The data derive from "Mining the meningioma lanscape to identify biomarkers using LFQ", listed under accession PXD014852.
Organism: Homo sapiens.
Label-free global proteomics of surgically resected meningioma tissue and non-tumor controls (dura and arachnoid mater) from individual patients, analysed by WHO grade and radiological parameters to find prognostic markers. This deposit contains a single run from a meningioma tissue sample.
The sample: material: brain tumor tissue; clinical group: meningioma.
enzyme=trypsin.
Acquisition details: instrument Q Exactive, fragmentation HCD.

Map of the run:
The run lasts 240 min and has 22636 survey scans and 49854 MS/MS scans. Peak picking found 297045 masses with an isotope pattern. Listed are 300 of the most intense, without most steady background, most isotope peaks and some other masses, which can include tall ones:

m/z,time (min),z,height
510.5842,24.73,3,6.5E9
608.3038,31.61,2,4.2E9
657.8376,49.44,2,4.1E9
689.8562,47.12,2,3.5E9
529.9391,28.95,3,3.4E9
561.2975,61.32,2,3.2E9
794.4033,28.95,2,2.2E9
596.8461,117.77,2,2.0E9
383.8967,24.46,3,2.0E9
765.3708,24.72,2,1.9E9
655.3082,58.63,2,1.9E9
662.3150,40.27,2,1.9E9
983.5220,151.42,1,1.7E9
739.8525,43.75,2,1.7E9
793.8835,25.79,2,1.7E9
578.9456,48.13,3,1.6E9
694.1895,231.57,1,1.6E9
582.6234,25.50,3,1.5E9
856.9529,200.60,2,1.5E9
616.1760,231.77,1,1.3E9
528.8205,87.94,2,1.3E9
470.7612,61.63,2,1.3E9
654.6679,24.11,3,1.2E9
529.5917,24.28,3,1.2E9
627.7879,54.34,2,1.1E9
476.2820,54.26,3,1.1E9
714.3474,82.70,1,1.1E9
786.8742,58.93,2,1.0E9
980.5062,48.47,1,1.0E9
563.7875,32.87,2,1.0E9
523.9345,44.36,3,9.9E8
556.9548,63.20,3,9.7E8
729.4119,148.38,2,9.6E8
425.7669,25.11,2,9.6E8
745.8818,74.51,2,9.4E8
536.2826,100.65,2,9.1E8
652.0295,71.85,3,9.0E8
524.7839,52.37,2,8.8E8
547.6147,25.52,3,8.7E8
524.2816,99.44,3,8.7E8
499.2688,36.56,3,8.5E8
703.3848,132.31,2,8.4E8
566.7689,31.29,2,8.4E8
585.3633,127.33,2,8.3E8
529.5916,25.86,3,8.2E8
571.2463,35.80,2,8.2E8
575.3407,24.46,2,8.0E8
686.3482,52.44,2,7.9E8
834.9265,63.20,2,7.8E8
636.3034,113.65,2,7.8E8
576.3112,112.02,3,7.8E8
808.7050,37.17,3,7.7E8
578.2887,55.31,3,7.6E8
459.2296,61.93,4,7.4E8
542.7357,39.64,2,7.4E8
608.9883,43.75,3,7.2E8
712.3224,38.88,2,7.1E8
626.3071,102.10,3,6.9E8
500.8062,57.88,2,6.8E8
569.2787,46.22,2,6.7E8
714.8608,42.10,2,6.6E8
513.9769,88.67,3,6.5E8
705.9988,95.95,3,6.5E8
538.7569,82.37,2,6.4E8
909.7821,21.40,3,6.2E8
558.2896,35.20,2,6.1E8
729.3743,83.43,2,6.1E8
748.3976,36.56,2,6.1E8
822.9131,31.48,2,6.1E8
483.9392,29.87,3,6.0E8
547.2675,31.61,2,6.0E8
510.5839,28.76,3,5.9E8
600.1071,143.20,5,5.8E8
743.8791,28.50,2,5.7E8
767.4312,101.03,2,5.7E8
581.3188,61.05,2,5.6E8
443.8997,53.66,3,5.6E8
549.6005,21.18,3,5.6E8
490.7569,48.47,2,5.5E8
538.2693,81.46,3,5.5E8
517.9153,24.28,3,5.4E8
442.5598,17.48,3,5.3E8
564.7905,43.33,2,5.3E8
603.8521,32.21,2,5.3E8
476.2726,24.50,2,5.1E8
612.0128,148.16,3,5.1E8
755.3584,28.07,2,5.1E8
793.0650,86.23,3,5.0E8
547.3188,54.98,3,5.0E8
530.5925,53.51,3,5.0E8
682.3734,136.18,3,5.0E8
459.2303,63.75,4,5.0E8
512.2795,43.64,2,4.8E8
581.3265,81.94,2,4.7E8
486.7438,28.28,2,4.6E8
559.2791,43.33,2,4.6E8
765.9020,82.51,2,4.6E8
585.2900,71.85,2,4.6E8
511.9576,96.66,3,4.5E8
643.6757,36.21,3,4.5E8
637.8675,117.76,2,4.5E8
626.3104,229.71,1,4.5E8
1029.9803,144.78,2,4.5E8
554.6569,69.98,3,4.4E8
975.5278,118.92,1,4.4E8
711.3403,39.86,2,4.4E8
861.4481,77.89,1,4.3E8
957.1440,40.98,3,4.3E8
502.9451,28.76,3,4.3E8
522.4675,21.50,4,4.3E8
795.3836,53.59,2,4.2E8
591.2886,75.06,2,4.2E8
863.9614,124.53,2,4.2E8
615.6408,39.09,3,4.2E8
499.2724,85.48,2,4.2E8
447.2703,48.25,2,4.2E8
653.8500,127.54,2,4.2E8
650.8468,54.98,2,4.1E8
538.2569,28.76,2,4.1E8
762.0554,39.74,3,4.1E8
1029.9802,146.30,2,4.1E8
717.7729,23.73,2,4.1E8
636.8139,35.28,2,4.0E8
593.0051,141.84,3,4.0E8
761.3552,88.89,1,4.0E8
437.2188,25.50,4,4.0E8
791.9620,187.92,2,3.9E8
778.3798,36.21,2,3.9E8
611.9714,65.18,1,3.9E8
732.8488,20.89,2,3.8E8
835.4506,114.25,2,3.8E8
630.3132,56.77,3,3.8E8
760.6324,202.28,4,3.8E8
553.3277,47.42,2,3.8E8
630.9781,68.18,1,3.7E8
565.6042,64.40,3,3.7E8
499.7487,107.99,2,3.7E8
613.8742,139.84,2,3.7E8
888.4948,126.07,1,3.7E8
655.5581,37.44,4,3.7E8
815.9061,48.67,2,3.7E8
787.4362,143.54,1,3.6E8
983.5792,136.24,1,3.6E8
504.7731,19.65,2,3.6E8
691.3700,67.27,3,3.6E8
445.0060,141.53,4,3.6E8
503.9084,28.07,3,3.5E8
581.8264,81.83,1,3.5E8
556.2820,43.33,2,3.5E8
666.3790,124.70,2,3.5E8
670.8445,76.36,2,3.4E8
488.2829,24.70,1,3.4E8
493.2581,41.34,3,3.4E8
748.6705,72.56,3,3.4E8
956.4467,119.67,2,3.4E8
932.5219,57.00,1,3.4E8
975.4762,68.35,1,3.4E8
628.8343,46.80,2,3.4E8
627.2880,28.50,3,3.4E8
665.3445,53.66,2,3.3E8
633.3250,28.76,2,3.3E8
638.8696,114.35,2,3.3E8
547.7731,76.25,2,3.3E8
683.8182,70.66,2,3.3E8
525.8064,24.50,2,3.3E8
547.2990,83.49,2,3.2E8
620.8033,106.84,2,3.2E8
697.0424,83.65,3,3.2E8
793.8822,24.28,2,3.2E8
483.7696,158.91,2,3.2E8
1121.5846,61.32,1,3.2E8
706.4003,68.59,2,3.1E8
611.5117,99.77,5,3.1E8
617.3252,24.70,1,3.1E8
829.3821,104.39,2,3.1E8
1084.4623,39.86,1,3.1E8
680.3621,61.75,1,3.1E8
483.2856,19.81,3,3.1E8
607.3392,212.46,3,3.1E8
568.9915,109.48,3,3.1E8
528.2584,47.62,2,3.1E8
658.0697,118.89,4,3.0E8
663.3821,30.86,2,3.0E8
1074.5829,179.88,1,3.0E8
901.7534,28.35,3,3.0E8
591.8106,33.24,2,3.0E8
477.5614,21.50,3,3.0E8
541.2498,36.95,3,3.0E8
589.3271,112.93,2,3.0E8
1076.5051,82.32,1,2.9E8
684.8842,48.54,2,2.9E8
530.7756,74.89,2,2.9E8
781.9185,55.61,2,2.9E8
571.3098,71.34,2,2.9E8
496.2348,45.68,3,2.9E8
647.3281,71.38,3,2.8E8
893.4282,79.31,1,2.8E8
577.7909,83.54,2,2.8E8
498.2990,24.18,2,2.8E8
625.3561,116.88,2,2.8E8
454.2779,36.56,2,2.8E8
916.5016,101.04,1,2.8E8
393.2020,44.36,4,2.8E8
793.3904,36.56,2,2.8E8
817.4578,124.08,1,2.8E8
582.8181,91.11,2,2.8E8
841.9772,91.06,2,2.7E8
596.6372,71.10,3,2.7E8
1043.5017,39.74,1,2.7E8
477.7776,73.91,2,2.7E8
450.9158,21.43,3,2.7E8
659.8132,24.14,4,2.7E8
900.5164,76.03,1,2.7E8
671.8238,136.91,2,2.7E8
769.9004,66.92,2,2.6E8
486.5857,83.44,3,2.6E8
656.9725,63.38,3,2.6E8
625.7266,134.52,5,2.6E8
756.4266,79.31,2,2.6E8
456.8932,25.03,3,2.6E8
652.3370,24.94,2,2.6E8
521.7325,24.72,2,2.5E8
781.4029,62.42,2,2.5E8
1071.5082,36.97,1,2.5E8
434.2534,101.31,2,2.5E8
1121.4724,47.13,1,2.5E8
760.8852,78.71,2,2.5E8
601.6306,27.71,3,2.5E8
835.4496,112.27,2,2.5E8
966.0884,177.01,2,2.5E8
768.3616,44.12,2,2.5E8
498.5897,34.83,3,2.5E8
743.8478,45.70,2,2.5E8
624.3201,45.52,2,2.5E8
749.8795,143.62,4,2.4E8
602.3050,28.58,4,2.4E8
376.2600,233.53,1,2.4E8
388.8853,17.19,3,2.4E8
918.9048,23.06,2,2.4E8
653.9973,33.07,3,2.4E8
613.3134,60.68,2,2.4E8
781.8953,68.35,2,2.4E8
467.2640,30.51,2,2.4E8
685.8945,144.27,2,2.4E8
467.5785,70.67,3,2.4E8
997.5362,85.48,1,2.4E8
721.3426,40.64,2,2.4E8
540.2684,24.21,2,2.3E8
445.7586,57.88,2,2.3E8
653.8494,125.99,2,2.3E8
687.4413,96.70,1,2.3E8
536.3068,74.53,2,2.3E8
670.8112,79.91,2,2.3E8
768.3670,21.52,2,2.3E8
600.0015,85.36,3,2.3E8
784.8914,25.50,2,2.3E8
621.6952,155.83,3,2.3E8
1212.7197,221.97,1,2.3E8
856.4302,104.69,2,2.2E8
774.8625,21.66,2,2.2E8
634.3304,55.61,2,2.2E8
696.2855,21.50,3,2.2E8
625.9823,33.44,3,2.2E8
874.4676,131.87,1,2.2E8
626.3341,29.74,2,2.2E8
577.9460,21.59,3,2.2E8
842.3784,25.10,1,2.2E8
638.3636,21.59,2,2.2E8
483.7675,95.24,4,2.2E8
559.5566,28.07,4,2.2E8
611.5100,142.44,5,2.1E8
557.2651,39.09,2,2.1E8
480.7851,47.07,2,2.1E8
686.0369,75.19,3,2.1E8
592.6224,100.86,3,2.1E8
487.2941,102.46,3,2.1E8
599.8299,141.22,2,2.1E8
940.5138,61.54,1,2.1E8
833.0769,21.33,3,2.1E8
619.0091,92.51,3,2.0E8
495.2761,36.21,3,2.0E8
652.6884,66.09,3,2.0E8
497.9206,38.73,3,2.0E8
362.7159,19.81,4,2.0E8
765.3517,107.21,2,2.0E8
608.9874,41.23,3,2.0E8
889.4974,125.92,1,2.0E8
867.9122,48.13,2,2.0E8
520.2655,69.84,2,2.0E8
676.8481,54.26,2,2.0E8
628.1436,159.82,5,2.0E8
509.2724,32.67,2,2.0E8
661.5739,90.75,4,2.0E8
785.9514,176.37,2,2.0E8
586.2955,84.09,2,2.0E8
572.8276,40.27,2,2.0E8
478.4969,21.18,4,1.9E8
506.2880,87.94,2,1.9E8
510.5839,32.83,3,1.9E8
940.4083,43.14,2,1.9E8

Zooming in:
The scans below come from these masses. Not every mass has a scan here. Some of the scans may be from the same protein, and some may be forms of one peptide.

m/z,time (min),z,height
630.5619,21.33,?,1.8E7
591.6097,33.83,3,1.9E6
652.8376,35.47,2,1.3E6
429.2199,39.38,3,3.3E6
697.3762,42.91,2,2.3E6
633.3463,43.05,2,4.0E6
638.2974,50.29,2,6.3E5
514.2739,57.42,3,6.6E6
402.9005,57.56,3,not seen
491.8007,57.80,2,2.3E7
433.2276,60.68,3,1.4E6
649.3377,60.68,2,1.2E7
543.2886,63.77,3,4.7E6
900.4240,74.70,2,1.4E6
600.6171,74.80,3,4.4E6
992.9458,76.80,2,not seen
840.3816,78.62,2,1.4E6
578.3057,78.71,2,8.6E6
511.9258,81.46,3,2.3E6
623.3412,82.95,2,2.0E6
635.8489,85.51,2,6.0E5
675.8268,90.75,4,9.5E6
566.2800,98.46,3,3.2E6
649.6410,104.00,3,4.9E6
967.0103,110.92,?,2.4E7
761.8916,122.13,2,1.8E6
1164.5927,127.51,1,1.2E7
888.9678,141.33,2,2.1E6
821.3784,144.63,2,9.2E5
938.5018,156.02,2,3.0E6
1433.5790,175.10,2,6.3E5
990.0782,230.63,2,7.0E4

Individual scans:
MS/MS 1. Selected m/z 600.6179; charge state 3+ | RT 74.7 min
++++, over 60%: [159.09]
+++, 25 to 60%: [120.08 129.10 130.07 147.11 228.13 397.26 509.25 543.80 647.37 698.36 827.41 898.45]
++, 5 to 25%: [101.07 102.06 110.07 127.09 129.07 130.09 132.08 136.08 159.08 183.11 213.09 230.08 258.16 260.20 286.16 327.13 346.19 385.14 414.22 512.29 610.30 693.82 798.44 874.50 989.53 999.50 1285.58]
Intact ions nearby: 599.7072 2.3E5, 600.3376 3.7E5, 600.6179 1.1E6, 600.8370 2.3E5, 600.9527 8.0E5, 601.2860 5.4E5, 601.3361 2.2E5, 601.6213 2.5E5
Peak annotations: {"159.09": "immonium W", "129.10": "y1-H2O", "827.41": "y6", "698.36": "y5", "898.45": "y7", "397.26": "y3", "147.11": "y1", "228.13": "b3", "260.20": "y2", "110.07": "immonium H", "999.50": "y8", "101.07": "a2", "512.29": "y4", "130.09": "y1-NH3", "129.07": "b2", "258.16": "int VW-CO", "1285.58": "y11", "286.16": "int VW", "159.08": "int TG", "230.08": "int DN", "414.22": "b4", "102.06": "immonium E", "693.82": "y12^2"}
Best hit: GAVWTGDNTAEWDHLK
Assignment confidence: firm
Close rivals: -

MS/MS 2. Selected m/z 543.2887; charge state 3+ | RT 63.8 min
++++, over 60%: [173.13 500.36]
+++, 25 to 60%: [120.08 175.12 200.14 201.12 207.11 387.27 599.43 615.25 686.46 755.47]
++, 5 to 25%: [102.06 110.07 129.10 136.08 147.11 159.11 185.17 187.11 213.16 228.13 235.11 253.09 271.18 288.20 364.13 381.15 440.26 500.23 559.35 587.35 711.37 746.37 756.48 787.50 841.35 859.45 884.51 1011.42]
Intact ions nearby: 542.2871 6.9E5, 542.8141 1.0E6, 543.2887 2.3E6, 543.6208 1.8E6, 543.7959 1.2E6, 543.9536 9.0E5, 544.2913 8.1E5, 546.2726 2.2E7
Peak annotations: {"500.36": "y4", "387.27": "y3", "615.25": "b5", "175.12": "y1", "207.11": "a2", "686.46": "y6", "120.08": "immonium F", "599.43": "y5", "787.50": "y7", "185.17": "int VL-CO", "288.20": "y2", "253.09": "int HD", "110.07": "immonium H", "102.06": "immonium E", "271.18": "y2-NH3", "159.11": "int SV-CO", "841.35": "b7", "213.16": "int VL", "1011.42": "b9-H2O", "235.11": "b2", "187.11": "int SV", "381.15": "int QHD", "500.23": "b4"}
Best hit: SFQHDPETSVLVLR
Assignment confidence: firm
Close rivals: -

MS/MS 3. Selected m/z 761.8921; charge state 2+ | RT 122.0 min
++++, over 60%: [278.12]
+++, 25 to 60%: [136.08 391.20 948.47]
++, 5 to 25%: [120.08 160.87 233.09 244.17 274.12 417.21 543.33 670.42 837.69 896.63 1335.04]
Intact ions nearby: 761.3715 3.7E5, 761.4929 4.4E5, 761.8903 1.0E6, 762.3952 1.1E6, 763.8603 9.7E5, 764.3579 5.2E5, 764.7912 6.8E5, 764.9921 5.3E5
Peak annotations: {"278.12": "b2", "136.08": "immonium Y", "948.47": "y8", "391.20": "b3", "543.33": "y4"}
Best hit: YNLAIGSTC[Carbamidomethyl]PWLK
Assignment confidence: good
Close rivals: -

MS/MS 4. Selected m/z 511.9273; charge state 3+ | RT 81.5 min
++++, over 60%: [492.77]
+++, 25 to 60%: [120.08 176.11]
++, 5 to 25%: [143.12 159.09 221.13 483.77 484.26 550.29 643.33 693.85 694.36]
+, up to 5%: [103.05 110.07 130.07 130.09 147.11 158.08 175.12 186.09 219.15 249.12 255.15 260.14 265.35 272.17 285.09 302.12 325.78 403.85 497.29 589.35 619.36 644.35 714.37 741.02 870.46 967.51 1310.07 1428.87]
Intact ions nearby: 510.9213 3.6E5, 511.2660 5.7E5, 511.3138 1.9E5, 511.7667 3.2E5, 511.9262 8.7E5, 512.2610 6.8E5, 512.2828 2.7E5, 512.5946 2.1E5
Peak annotations: {"492.77": "y8^2", "120.08": "immonium F", "643.33": "y10^2", "159.09": "immonium W", "221.13": "a2", "694.36": "y11^2 13C", "484.26": "y8-NH3^2", "550.29": "y9^2", "693.85": "y11^2", "483.77": "y8-H2O^2", "255.15": "y2-NH3", "870.46": "y7-NH3", "175.12": "y1", "272.17": "y2", "644.35": "y5", "249.12": "b2", "967.51": "y8-NH3", "302.12": "int WD", "497.29": "y4"}
Best hit: FTWDPSRFPQPR
Assignment confidence: firm
Close rivals: -

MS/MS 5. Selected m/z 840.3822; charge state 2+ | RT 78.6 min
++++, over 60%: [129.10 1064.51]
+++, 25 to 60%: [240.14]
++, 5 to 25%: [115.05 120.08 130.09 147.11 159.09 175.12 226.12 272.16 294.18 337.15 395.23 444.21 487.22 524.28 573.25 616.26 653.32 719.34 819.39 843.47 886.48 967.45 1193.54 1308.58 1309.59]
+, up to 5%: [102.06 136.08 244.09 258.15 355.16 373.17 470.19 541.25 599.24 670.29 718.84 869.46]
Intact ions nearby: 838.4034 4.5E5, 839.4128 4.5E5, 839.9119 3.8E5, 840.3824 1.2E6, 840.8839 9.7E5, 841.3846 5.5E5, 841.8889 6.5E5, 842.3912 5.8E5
Peak annotations: {"129.10": "y1-H2O", "1064.51": "y9", "240.14": "int EK-H2O", "147.11": "y1", "294.18": "y2", "395.23": "y3", "1309.59": "y11 13C", "524.28": "y4", "616.26": "b5", "1308.58": "y11", "120.08": "immonium F", "487.22": "b4", "115.05": "b1", "967.45": "y8", "1193.54": "y10", "130.09": "y1-NH3", "653.32": "y5", "226.12": "int PGA", "159.09": "immonium W", "599.24": "b5-NH3", "355.16": "b3-NH3", "670.29": "int PGAWEE", "373.17": "int EKD", "102.06": "immonium E", "718.84": "y12^2", "470.19": "b4-NH3", "244.09": "b2", "258.15": "int EK"}
Best hit: [Carbamyl]-AEKDEPGAWEETFK
Assignment confidence: good
Close rivals: -

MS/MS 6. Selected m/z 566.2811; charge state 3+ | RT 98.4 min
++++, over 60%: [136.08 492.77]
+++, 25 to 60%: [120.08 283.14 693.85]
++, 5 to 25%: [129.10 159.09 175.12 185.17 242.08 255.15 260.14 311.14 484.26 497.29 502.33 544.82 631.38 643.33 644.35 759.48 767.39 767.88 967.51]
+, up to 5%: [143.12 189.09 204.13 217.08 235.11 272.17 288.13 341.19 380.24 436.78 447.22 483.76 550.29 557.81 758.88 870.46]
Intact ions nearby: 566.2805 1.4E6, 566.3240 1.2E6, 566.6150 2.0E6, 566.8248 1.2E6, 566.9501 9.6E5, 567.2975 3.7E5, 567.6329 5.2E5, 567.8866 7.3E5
Compared with scan 4, the neutral mass is about 163.06 Da heavier. Recurring here: scan 4's y1, y2, y4, y5, y8^2, y9^2, y10^2 and y11^2.
Peak annotations: {"492.77": "y8^2", "136.08": "immonium Y", "120.08": "immonium F", "283.14": "a2", "693.85": "y11^2", "484.26": "y8-NH3^2", "175.12": "y1", "497.29": "y4", "311.14": "b2", "967.51": "y8-NH3", "260.14": "int TW-CO", "644.35": "y5", "643.33": "y10^2", "767.39": "y12^2", "159.09": "immonium W", "255.15": "y2-NH3", "550.29": "y9^2", "288.13": "int TW", "272.17": "y2", "870.46": "y7-NH3", "483.76": "y8-H2O^2"}
Best hit: YFTWDPSRFPQPR
Assignment confidence: firm
Close rivals: -

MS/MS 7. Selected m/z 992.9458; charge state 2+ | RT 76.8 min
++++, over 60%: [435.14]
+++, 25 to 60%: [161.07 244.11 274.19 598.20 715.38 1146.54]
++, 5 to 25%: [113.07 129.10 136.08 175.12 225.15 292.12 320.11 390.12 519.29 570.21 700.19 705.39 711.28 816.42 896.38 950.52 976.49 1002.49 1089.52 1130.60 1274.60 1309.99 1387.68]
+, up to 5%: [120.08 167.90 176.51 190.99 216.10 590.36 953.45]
Peak annotations: {"435.14": "b3", "1146.54": "y11", "715.38": "y6", "598.20": "b4", "274.19": "y2", "161.07": "a1", "1002.49": "y9", "292.12": "a2", "175.12": "y1", "320.11": "b2", "1274.60": "y12", "570.21": "a4", "816.42": "y7", "1089.52": "y10", "136.08": "immonium Y", "1387.68": "y13", "896.38": "b7", "711.28": "b5"}
Best hit: [Carbamidomethyl]-MMDYLQGSGETPQTDVR
Assignment confidence: fair
Close rivals: -

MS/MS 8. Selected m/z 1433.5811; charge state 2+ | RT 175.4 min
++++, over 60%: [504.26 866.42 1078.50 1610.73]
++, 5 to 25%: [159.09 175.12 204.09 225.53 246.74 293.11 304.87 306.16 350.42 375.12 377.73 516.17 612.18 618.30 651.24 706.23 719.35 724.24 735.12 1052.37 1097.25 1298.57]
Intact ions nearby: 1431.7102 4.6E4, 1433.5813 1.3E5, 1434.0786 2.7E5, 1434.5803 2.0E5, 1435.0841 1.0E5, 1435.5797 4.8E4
Peak annotations: {"1078.50": "y9", "504.26": "y4", "1610.73": "y15", "866.42": "y7", "719.35": "y6", "1298.57": "y11", "706.23": "b7-H2O", "618.30": "y5", "293.11": "int YE", "175.12": "y1", "724.24": "b7", "375.12": "b4", "159.09": "immonium W", "306.16": "y2"}
Best hit: DGSDYEGWC[Carbamidomethyl]WPGSAGYPDFTNPTMR
Assignment confidence: good
Close rivals: -

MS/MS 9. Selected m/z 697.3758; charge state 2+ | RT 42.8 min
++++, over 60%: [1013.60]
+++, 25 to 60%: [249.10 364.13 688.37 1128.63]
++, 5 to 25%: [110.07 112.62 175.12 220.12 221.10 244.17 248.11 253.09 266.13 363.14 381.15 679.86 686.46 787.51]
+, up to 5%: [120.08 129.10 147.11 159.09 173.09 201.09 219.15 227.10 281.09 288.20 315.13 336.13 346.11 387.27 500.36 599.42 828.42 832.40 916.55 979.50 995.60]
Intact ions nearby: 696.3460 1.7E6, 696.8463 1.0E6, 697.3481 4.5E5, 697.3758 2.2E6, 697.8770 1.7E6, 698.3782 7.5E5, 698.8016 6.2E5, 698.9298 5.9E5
Compared with scan 2, the neutral mass is about 234.11 Da lighter. Recurring here: that scan's y1, y2, y3, y4, y5, y6 and y7. Shifted by that mass: scan 2's b4 to 266.13 (b2 here), b5 to 381.15 (b3 here).
Peak annotations: {"1013.60": "y9", "249.10": "b2-NH3", "364.13": "b3-NH3", "1128.63": "y10", "688.37": "p-H2O^2", "363.14": "b3-H2O", "248.11": "b2-H2O", "787.51": "y7", "253.09": "int HD", "175.12": "y1", "266.13": "b2", "381.15": "b3", "686.46": "y6", "110.07": "immonium H", "288.20": "y2", "916.55": "y8", "500.36": "y4", "227.10": "int PE", "387.27": "y3", "599.42": "y5", "995.60": "y9-H2O"}
Best hit: QHDPETSVLVLR
Assignment confidence: firm
Close rivals: -

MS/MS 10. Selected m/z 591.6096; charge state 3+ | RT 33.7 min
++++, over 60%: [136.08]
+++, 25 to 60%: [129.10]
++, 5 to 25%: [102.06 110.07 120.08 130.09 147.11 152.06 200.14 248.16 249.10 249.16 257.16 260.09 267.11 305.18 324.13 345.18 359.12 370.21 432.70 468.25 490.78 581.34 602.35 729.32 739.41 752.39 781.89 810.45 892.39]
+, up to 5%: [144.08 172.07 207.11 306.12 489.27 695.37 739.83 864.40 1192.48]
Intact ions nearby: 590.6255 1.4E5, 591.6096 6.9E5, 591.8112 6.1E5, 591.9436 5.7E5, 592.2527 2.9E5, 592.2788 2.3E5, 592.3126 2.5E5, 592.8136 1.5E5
Peak annotations: {"136.08": "immonium Y", "129.10": "y1-H2O", "468.25": "y4", "752.39": "y7", "305.18": "y3", "147.11": "y1", "249.16": "a2", "110.07": "immonium H", "729.32": "b6", "130.09": "y1-NH3", "102.06": "immonium E", "892.39": "b7", "432.70": "y8-NH3^2", "267.11": "int EH", "249.10": "int EH-H2O", "248.16": "y2", "581.34": "y5", "324.13": "int EHG", "864.40": "y8-NH3", "144.08": "int GN-CO", "172.07": "int GN", "306.12": "int EHG-H2O", "1192.48": "b10", "739.83": "y13-H2O^2", "695.37": "y6"}
Best hit: YLEHGEYEGNLYGTK
Assignment confidence: firm
Close rivals: -

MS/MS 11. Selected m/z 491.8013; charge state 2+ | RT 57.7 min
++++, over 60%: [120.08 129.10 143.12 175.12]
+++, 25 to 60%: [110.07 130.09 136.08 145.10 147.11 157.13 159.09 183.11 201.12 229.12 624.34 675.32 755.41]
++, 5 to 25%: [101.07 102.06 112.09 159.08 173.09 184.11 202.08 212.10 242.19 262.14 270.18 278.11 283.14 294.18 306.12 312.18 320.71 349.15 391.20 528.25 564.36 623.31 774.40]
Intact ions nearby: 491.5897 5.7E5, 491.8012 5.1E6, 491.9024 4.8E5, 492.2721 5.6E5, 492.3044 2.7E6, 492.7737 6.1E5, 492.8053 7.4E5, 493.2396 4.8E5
Peak annotations: no assignments
Best hit: none found

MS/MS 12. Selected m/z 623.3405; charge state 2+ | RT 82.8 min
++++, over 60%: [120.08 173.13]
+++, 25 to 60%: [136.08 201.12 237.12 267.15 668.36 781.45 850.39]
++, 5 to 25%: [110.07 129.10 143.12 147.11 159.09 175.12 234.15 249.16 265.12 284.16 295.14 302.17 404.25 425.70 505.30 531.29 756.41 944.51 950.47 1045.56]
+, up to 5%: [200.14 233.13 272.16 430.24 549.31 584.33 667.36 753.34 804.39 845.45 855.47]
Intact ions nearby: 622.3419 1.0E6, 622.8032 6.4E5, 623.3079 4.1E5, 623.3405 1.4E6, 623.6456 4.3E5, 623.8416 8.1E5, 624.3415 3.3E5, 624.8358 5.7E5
Peak annotations: {"173.13": "a2", "136.08": "immonium Y", "668.36": "y6", "781.45": "y7", "201.12": "b2", "237.12": "int TY-CO", "129.10": "y1-H2O", "944.51": "y8", "1045.56": "y9", "265.12": "int TY", "234.15": "y2", "284.16": "b3-H2O", "505.30": "y5", "404.25": "y4", "302.17": "b3", "147.11": "y1", "272.16": "int TGL"}
Best hit: SLTYIYTGLSK
Assignment confidence: firm
Close rivals: -

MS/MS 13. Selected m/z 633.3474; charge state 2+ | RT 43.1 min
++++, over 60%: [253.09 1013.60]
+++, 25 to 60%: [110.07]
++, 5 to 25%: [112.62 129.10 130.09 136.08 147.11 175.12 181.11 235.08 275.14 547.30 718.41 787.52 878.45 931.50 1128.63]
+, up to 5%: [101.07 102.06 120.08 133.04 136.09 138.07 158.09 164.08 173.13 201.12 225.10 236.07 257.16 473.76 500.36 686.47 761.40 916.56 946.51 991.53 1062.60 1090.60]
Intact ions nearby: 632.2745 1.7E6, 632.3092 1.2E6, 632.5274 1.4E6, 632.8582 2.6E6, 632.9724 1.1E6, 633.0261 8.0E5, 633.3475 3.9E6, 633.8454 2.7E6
Compared with scan 9, the neutral mass is about 128.06 Da lighter. Shared peaks include scan 9's y1, y4, y8, y9 and y10. Shifted by that mass: scan 9's b3 to 253.09 (b2 here).
Peak annotations: {"1013.60": "y9", "253.09": "b2", "110.07": "immonium H", "175.12": "y1", "1128.63": "y10", "235.08": "b2-H2O", "225.10": "a2", "102.06": "immonium E", "916.56": "y8", "158.09": "y1-NH3", "500.36": "y4"}
Best hit: HDPETSVLVLR
Assignment confidence: firm
Close rivals: -

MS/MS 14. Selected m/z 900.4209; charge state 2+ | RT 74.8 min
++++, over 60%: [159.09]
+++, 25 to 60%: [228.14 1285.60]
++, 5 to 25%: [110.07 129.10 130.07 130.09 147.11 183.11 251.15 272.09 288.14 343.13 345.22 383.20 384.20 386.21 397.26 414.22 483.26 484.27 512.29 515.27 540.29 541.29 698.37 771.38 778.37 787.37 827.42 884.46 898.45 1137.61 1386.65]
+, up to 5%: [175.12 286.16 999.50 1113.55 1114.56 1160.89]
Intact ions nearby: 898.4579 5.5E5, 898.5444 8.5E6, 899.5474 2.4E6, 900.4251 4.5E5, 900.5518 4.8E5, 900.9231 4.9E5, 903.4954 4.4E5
The same neutral mass as scan 1, at another charge and at about the same time. Recurring here: that scan's y1, y3, y4, y5, y6, y7, y8 and y11.
Peak annotations: {"159.09": "immonium W", "228.14": "b3", "1285.60": "y11", "397.26": "y3", "1386.65": "y12", "898.45": "y7", "827.42": "y6", "414.22": "b4", "110.07": "immonium H", "778.37": "y13-NH3^2", "698.37": "y5", "512.29": "y4", "129.10": "y1-H2O", "515.27": "b5", "251.15": "int HL", "130.09": "y1-NH3", "288.14": "int WT", "147.11": "y1", "286.16": "int VW", "999.50": "y8", "1113.55": "y9"}
Best hit: GAVWTGDNTAEWDHLK
Assignment confidence: firm
Close rivals: -

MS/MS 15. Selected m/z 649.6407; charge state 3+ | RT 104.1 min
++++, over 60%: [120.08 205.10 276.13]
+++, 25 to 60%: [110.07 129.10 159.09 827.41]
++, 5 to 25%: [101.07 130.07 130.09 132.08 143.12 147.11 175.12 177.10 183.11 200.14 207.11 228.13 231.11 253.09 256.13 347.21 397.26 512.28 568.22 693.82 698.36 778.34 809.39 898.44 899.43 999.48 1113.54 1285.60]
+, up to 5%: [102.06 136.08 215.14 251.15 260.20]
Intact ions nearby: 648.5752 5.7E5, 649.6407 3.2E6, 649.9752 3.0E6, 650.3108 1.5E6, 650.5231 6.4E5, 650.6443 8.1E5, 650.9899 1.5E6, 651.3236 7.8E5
Against scan 1, the neutral mass is about 147.07 Da heavier. The peaks in common include scan 1's y3, y4, y5, y6, y7, y8, y11 and y12^2. Shifted by that mass: scan 1's b2 to 276.13 (b3 here).
Peak annotations: {"120.08": "immonium F", "205.10": "b2", "276.13": "b3", "129.10": "y1-H2O", "159.09": "immonium W", "110.07": "immonium H", "827.41": "y6", "147.11": "y1", "898.44": "y7", "177.10": "a2", "698.36": "y5", "397.26": "y3", "228.13": "int GAV", "130.09": "y1-NH3", "512.28": "y4", "1285.60": "y11", "809.39": "y6-H2O", "568.22": "int EWDH", "778.34": "y13-NH3^2", "253.09": "int DH", "999.48": "y8", "1113.54": "y9", "693.82": "y12^2", "102.06": "immonium E", "251.15": "int HL", "260.20": "y2"}
Best hit: FGAVWTGDNTAEWDHLK
Assignment confidence: firm
Close rivals: -

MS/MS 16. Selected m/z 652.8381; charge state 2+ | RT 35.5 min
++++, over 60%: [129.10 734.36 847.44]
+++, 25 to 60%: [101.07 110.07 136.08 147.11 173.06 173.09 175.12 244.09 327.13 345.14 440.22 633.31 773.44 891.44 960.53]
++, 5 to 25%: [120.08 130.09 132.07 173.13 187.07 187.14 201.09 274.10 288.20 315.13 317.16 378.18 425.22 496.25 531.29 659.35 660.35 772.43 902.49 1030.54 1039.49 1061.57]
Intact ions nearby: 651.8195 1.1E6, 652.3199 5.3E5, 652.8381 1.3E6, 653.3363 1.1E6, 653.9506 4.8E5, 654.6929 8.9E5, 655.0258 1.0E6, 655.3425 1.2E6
Peak annotations: {"847.44": "y7", "734.36": "y6", "327.13": "b4-H2O", "110.07": "immonium H", "633.31": "y5", "175.12": "y1", "960.53": "y8", "244.09": "b3", "173.06": "b2", "136.08": "immonium Y", "173.09": "int AT", "440.22": "b5-H2O", "345.14": "b4", "531.29": "y9^2", "496.25": "y4", "1061.57": "y9", "425.22": "y3"}
Best hit: DGATILTHAYSR
Assignment confidence: firm
Close rivals: -

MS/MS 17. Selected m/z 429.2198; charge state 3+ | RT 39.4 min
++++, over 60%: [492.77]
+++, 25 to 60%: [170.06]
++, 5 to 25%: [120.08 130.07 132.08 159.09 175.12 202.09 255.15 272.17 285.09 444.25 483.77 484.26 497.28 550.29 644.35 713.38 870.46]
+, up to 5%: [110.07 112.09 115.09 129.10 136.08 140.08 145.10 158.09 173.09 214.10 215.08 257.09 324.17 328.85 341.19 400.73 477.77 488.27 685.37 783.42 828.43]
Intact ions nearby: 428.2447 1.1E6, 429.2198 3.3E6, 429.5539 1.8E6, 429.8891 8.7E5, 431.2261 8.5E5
Compared with scan 4, the neutral mass is about 248.12 Da lighter. Recurring here: scan 4's y1, y2, y4, y5, y8^2 and y9^2.
Peak annotations: {"492.77": "y8^2", "159.09": "immonium W", "484.26": "y8-NH3^2", "497.28": "y4", "644.35": "y5", "444.25": "y7^2", "713.38": "int PSRFPQ", "483.77": "y8-H2O^2", "255.15": "y2-NH3", "120.08": "immonium F", "550.29": "y9^2", "175.12": "y1", "870.46": "y7-NH3", "272.17": "y2", "341.19": "int PSR", "112.09": "immonium R-NH3", "328.85": "y8^3", "158.09": "y1-NH3", "400.73": "y6^2"}
Best hit: WDPSRFPQPR
Assignment confidence: firm
Close rivals: -

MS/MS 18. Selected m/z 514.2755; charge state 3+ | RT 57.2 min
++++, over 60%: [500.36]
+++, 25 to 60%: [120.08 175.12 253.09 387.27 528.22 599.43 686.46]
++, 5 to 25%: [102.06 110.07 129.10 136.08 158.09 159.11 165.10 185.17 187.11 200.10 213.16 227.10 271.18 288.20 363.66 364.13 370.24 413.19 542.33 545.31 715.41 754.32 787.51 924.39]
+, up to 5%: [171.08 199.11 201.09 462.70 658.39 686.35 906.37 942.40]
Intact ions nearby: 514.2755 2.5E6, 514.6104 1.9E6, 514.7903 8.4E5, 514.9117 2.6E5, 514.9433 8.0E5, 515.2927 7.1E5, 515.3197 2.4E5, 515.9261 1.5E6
Against scan 2, this peptide measures about 87.04 Da lighter. The peaks in common include scan 2's y1, y2, y3, y4, y5, y6 and y7. Shifted by that mass: that scan's b4 to 413.19 (b3 here), b5 to 528.22 (b4 here), b7 to 754.32 (b6 here).
Peak annotations: {"500.36": "y4", "387.27": "y3", "120.08": "immonium F", "175.12": "y1", "528.22": "b4", "253.09": "int HD", "686.46": "y6", "599.43": "y5", "110.07": "immonium H", "787.51": "y7", "288.20": "y2", "185.17": "int VL-CO", "271.18": "y2-NH3", "213.16": "int VL", "159.11": "int SV-CO", "413.19": "b3", "102.06": "immonium E", "924.39": "b8-H2O", "227.10": "int PE", "754.32": "b6", "158.09": "y1-NH3", "370.24": "y3-NH3", "187.11": "int SV", "199.11": "int PE-CO", "462.70": "b8-H2O^2", "942.40": "b8"}
Best hit: FQHDPETSVLVLR
Assignment confidence: firm
Close rivals: -

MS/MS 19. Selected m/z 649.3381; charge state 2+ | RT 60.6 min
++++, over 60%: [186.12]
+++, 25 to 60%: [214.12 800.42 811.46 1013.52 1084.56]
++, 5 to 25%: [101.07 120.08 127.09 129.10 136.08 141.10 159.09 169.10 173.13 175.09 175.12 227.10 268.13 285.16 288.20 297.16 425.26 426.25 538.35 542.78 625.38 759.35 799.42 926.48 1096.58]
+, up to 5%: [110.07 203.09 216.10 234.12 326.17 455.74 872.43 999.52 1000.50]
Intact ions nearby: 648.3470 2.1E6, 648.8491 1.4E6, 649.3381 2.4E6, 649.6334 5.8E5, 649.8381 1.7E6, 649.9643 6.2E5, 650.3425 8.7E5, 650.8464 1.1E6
Peak annotations: {"186.12": "a2", "1084.56": "y9", "214.12": "b2", "811.46": "y6", "1013.52": "y8", "625.38": "y5", "425.26": "y3", "926.48": "y7", "175.12": "y1", "285.16": "b3", "288.20": "y2", "542.78": "y9^2", "159.09": "immonium W", "538.35": "y4", "268.13": "b3-NH3", "110.07": "immonium H"}
Best hit: NVASDWSIHLR
Assignment confidence: firm
Close rivals: -

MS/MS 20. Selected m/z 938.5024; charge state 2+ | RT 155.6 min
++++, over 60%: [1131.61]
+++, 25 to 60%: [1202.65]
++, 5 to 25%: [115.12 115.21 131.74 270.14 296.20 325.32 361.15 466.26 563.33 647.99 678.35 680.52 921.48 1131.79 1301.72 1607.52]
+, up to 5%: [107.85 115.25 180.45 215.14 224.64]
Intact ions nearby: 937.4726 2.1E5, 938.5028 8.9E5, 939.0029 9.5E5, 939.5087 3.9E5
Peak annotations: {"1131.61": "y10", "1202.65": "y11", "563.33": "y4", "361.15": "int TC[Carbamidomethyl]V", "1301.72": "y12", "296.20": "b3-H2O", "921.48": "y8", "678.35": "y5", "215.14": "int TL"}
Best hit: VTLTC[Carbamidomethyl]VAPLSGVDFQLR
Assignment confidence: good
Close rivals: -

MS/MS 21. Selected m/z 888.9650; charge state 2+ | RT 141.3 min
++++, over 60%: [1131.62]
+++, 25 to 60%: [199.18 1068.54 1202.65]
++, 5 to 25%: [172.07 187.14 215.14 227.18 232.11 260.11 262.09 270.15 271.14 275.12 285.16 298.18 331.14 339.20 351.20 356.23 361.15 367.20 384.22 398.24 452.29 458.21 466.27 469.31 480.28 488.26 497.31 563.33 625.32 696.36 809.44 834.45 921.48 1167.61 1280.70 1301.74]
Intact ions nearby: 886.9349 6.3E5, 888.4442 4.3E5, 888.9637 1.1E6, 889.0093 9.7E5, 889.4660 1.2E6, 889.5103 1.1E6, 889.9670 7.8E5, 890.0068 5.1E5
Against scan 20, this peptide measures about 99.07 Da lighter. The peaks in common include scan 20's y4, y8, y10, y11 and y12.
Peak annotations: {"1131.62": "y10", "1202.65": "y11", "215.14": "b2", "563.33": "y4", "187.14": "a2", "921.48": "y8", "834.45": "y7", "361.15": "int TC[Carbamidomethyl]V", "458.21": "b4-H2O", "298.18": "b3-H2O", "1301.74": "y12", "331.14": "int C[Carbamidomethyl]VA"}
Best hit: TLTC[Carbamidomethyl]VAPLSGVDFQLR
Assignment confidence: good
Close rivals: -

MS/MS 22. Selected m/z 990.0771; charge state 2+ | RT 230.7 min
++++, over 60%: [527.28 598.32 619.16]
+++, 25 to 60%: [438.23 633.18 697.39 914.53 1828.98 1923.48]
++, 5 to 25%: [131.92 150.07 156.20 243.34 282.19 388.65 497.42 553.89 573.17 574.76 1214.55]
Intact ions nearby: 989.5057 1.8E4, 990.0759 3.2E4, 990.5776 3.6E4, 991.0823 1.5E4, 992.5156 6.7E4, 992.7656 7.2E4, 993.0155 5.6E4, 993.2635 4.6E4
Peak annotations: {"527.28": "b6", "598.32": "b7", "914.53": "y9", "697.39": "b8", "438.23": "b5-H2O"}
Best hit: [Acetyl]-AVATAAAVLAALGGALWLAAR
Assignment confidence: tentative
Close rivals: -

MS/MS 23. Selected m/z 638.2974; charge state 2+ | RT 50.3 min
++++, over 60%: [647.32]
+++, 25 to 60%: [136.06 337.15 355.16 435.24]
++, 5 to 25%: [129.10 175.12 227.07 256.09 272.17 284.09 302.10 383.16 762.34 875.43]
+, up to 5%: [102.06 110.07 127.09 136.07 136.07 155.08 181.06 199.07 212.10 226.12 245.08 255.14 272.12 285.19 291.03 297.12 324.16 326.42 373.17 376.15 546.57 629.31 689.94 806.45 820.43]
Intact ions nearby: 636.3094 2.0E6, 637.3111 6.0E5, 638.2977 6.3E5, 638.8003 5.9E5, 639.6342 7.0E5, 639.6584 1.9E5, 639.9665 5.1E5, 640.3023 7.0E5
Peak annotations: {"647.32": "y5", "435.24": "y3", "875.43": "y7", "227.07": "b2-H2O", "302.10": "b3", "762.34": "y6", "272.17": "y2", "284.09": "b3-H2O", "383.16": "b4-H2O", "175.12": "y1", "255.14": "y2-NH3", "102.06": "a1", "245.08": "b2", "272.12": "int DGV", "136.07": "immonium Y", "376.15": "int PDY", "324.16": "y5^2", "629.31": "y5-H2O"}
Best hit: EDGVLDPDYPR
Assignment confidence: firm
Close rivals: -

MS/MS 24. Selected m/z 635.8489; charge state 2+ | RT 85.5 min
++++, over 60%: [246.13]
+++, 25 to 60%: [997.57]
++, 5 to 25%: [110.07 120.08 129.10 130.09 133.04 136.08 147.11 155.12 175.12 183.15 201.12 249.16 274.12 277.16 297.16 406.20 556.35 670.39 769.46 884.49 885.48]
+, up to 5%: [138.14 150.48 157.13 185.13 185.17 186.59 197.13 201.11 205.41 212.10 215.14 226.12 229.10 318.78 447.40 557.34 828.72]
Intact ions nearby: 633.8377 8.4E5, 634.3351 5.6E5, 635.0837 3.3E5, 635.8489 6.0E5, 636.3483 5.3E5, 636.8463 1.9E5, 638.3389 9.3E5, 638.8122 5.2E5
Peak annotations: {"246.13": "a2", "997.57": "y9", "556.35": "y5", "274.12": "b2", "129.10": "y1-H2O", "130.09": "y1-NH3", "147.11": "y1", "133.04": "a1", "670.39": "y6", "769.46": "y7", "297.16": "int PQA", "185.13": "int AL", "212.10": "int NP", "226.12": "int PQ", "157.13": "int AL-CO"}
Best hit: C[Carbamidomethyl]ILDVNPQALK
Assignment confidence: firm
Close rivals: -

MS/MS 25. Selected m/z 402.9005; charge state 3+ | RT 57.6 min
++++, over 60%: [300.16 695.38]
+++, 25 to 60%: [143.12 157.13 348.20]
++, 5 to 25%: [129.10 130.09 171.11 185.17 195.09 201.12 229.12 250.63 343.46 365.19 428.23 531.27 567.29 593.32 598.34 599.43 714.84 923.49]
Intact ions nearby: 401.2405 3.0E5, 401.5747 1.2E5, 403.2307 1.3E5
Peak annotations: {"695.38": "y7", "300.16": "int AID", "143.12": "a2", "348.20": "y7^2", "598.34": "y6", "229.12": "int ID", "201.12": "int ID-CO", "171.11": "b2", "428.23": "y4", "129.10": "y1-H2O", "195.09": "int GH", "923.49": "y9", "365.19": "int GLGH", "130.09": "y1-NH3"}
Best hit: VAIDLPGLGHSK
Assignment confidence: good
Close rivals: -

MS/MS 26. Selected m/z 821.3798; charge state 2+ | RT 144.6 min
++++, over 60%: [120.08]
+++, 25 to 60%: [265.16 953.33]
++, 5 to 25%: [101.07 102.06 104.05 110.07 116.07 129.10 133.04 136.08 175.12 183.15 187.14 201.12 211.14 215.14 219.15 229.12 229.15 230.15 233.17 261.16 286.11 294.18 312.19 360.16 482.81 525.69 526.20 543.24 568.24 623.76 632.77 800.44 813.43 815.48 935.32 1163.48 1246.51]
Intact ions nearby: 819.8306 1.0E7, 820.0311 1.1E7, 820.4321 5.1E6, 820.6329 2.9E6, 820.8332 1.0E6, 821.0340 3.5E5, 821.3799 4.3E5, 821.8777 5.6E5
Peak annotations: {"120.08": "immonium F", "265.16": "y2", "953.33": "b8", "294.18": "int PIT-H2O", "215.14": "int IT", "183.15": "int PI-CO", "525.69": "b9^2", "233.17": "int LF-CO", "623.76": "b11-H2O^2", "286.11": "b3-H2O", "261.16": "int LF", "187.14": "int IT-CO", "1246.51": "b11-H2O", "102.06": "immonium E", "632.77": "b11^2", "104.05": "immonium M", "312.19": "int PIT", "935.32": "b8-H2O", "1163.48": "b10", "133.04": "immonium C(cam)", "211.14": "int PI"}
Best hit: SSEC[Carbamidomethyl]MKDDPITLFV
Assignment confidence: good
Close rivals: -

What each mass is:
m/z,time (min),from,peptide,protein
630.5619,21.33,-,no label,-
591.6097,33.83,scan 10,YLEHGEYEGNLYGTK,PALS2
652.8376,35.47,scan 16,DGATILTHAYSR,EIF2B1
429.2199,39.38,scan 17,WDPSRFPQPR,GANAB
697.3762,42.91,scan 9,QHDPETSVLVLR,GANAB
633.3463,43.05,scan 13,HDPETSVLVLR,GANAB
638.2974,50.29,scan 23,EDGVLDPDYPR,VTN
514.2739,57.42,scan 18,FQHDPETSVLVLR,GANAB
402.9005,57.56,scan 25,VAIDLPGLGHSK,ABHD14B
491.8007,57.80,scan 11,no label,-
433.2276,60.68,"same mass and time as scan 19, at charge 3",NVASDWSIHLR,GANAB
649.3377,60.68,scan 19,NVASDWSIHLR,GANAB
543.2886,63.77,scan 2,SFQHDPETSVLVLR,GANAB
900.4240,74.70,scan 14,GAVWTGDNTAEWDHLK,GANAB
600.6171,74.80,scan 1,GAVWTGDNTAEWDHLK,GANAB
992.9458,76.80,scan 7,[Carbamidomethyl]-MMDYLQGSGETPQTDVR (uncertain),"GANAB, if the peptide is right"
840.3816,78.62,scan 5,[Carbamyl]-AEKDEPGAWEETFK,GANAB
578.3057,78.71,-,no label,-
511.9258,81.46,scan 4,FTWDPSRFPQPR,GANAB
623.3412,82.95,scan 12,SLTYIYTGLSK,AZGP1
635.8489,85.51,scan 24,C[Carbamidomethyl]ILDVNPQALK,PALS2
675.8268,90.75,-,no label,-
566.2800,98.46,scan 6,YFTWDPSRFPQPR,GANAB
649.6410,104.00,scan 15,FGAVWTGDNTAEWDHLK,GANAB
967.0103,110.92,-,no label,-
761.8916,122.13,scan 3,YNLAIGSTC[Carbamidomethyl]PWLK,AMBP
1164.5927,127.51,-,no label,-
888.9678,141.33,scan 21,TLTC[Carbamidomethyl]VAPLSGVDFQLR,A1BG
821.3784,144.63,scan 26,SSEC[Carbamidomethyl]MKDDPITLFV,GANAB
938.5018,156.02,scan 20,VTLTC[Carbamidomethyl]VAPLSGVDFQLR,A1BG
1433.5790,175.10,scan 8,DGSDYEGWC[Carbamidomethyl]WPGSAGYPDFTNPTMR,GANAB
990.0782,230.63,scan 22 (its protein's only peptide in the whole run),[Acetyl]-AVATAAAVLAALGGALWLAAR (uncertain),"RDH14, if the peptide is right (rests on one peptide)"

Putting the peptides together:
- Scans 1, 2, 4, 5, 6, 8, 9, 13, 14, 15, 17, 18, 19 and 26: 13 peptides of Neutral alpha-glucosidase AB (GANAB, Q14697). These scans cover residues 218-231, 438-450, 494-518, 611-627, 819-832, 916-929 and 934-944 of its 944 residues. Scan 7 may belong here too.
- Scans 10 and 24: 2 peptides of Protein PALS2 (PALS2, Q9NZW5). These scans cover residues 404-418 and 432-442 of its 540 residues.
- Scans 20 and 21: 2 peptides of Alpha-1B-glycoprotein (A1BG, P04217). These scans cover residues 228-244 of its 495 residues.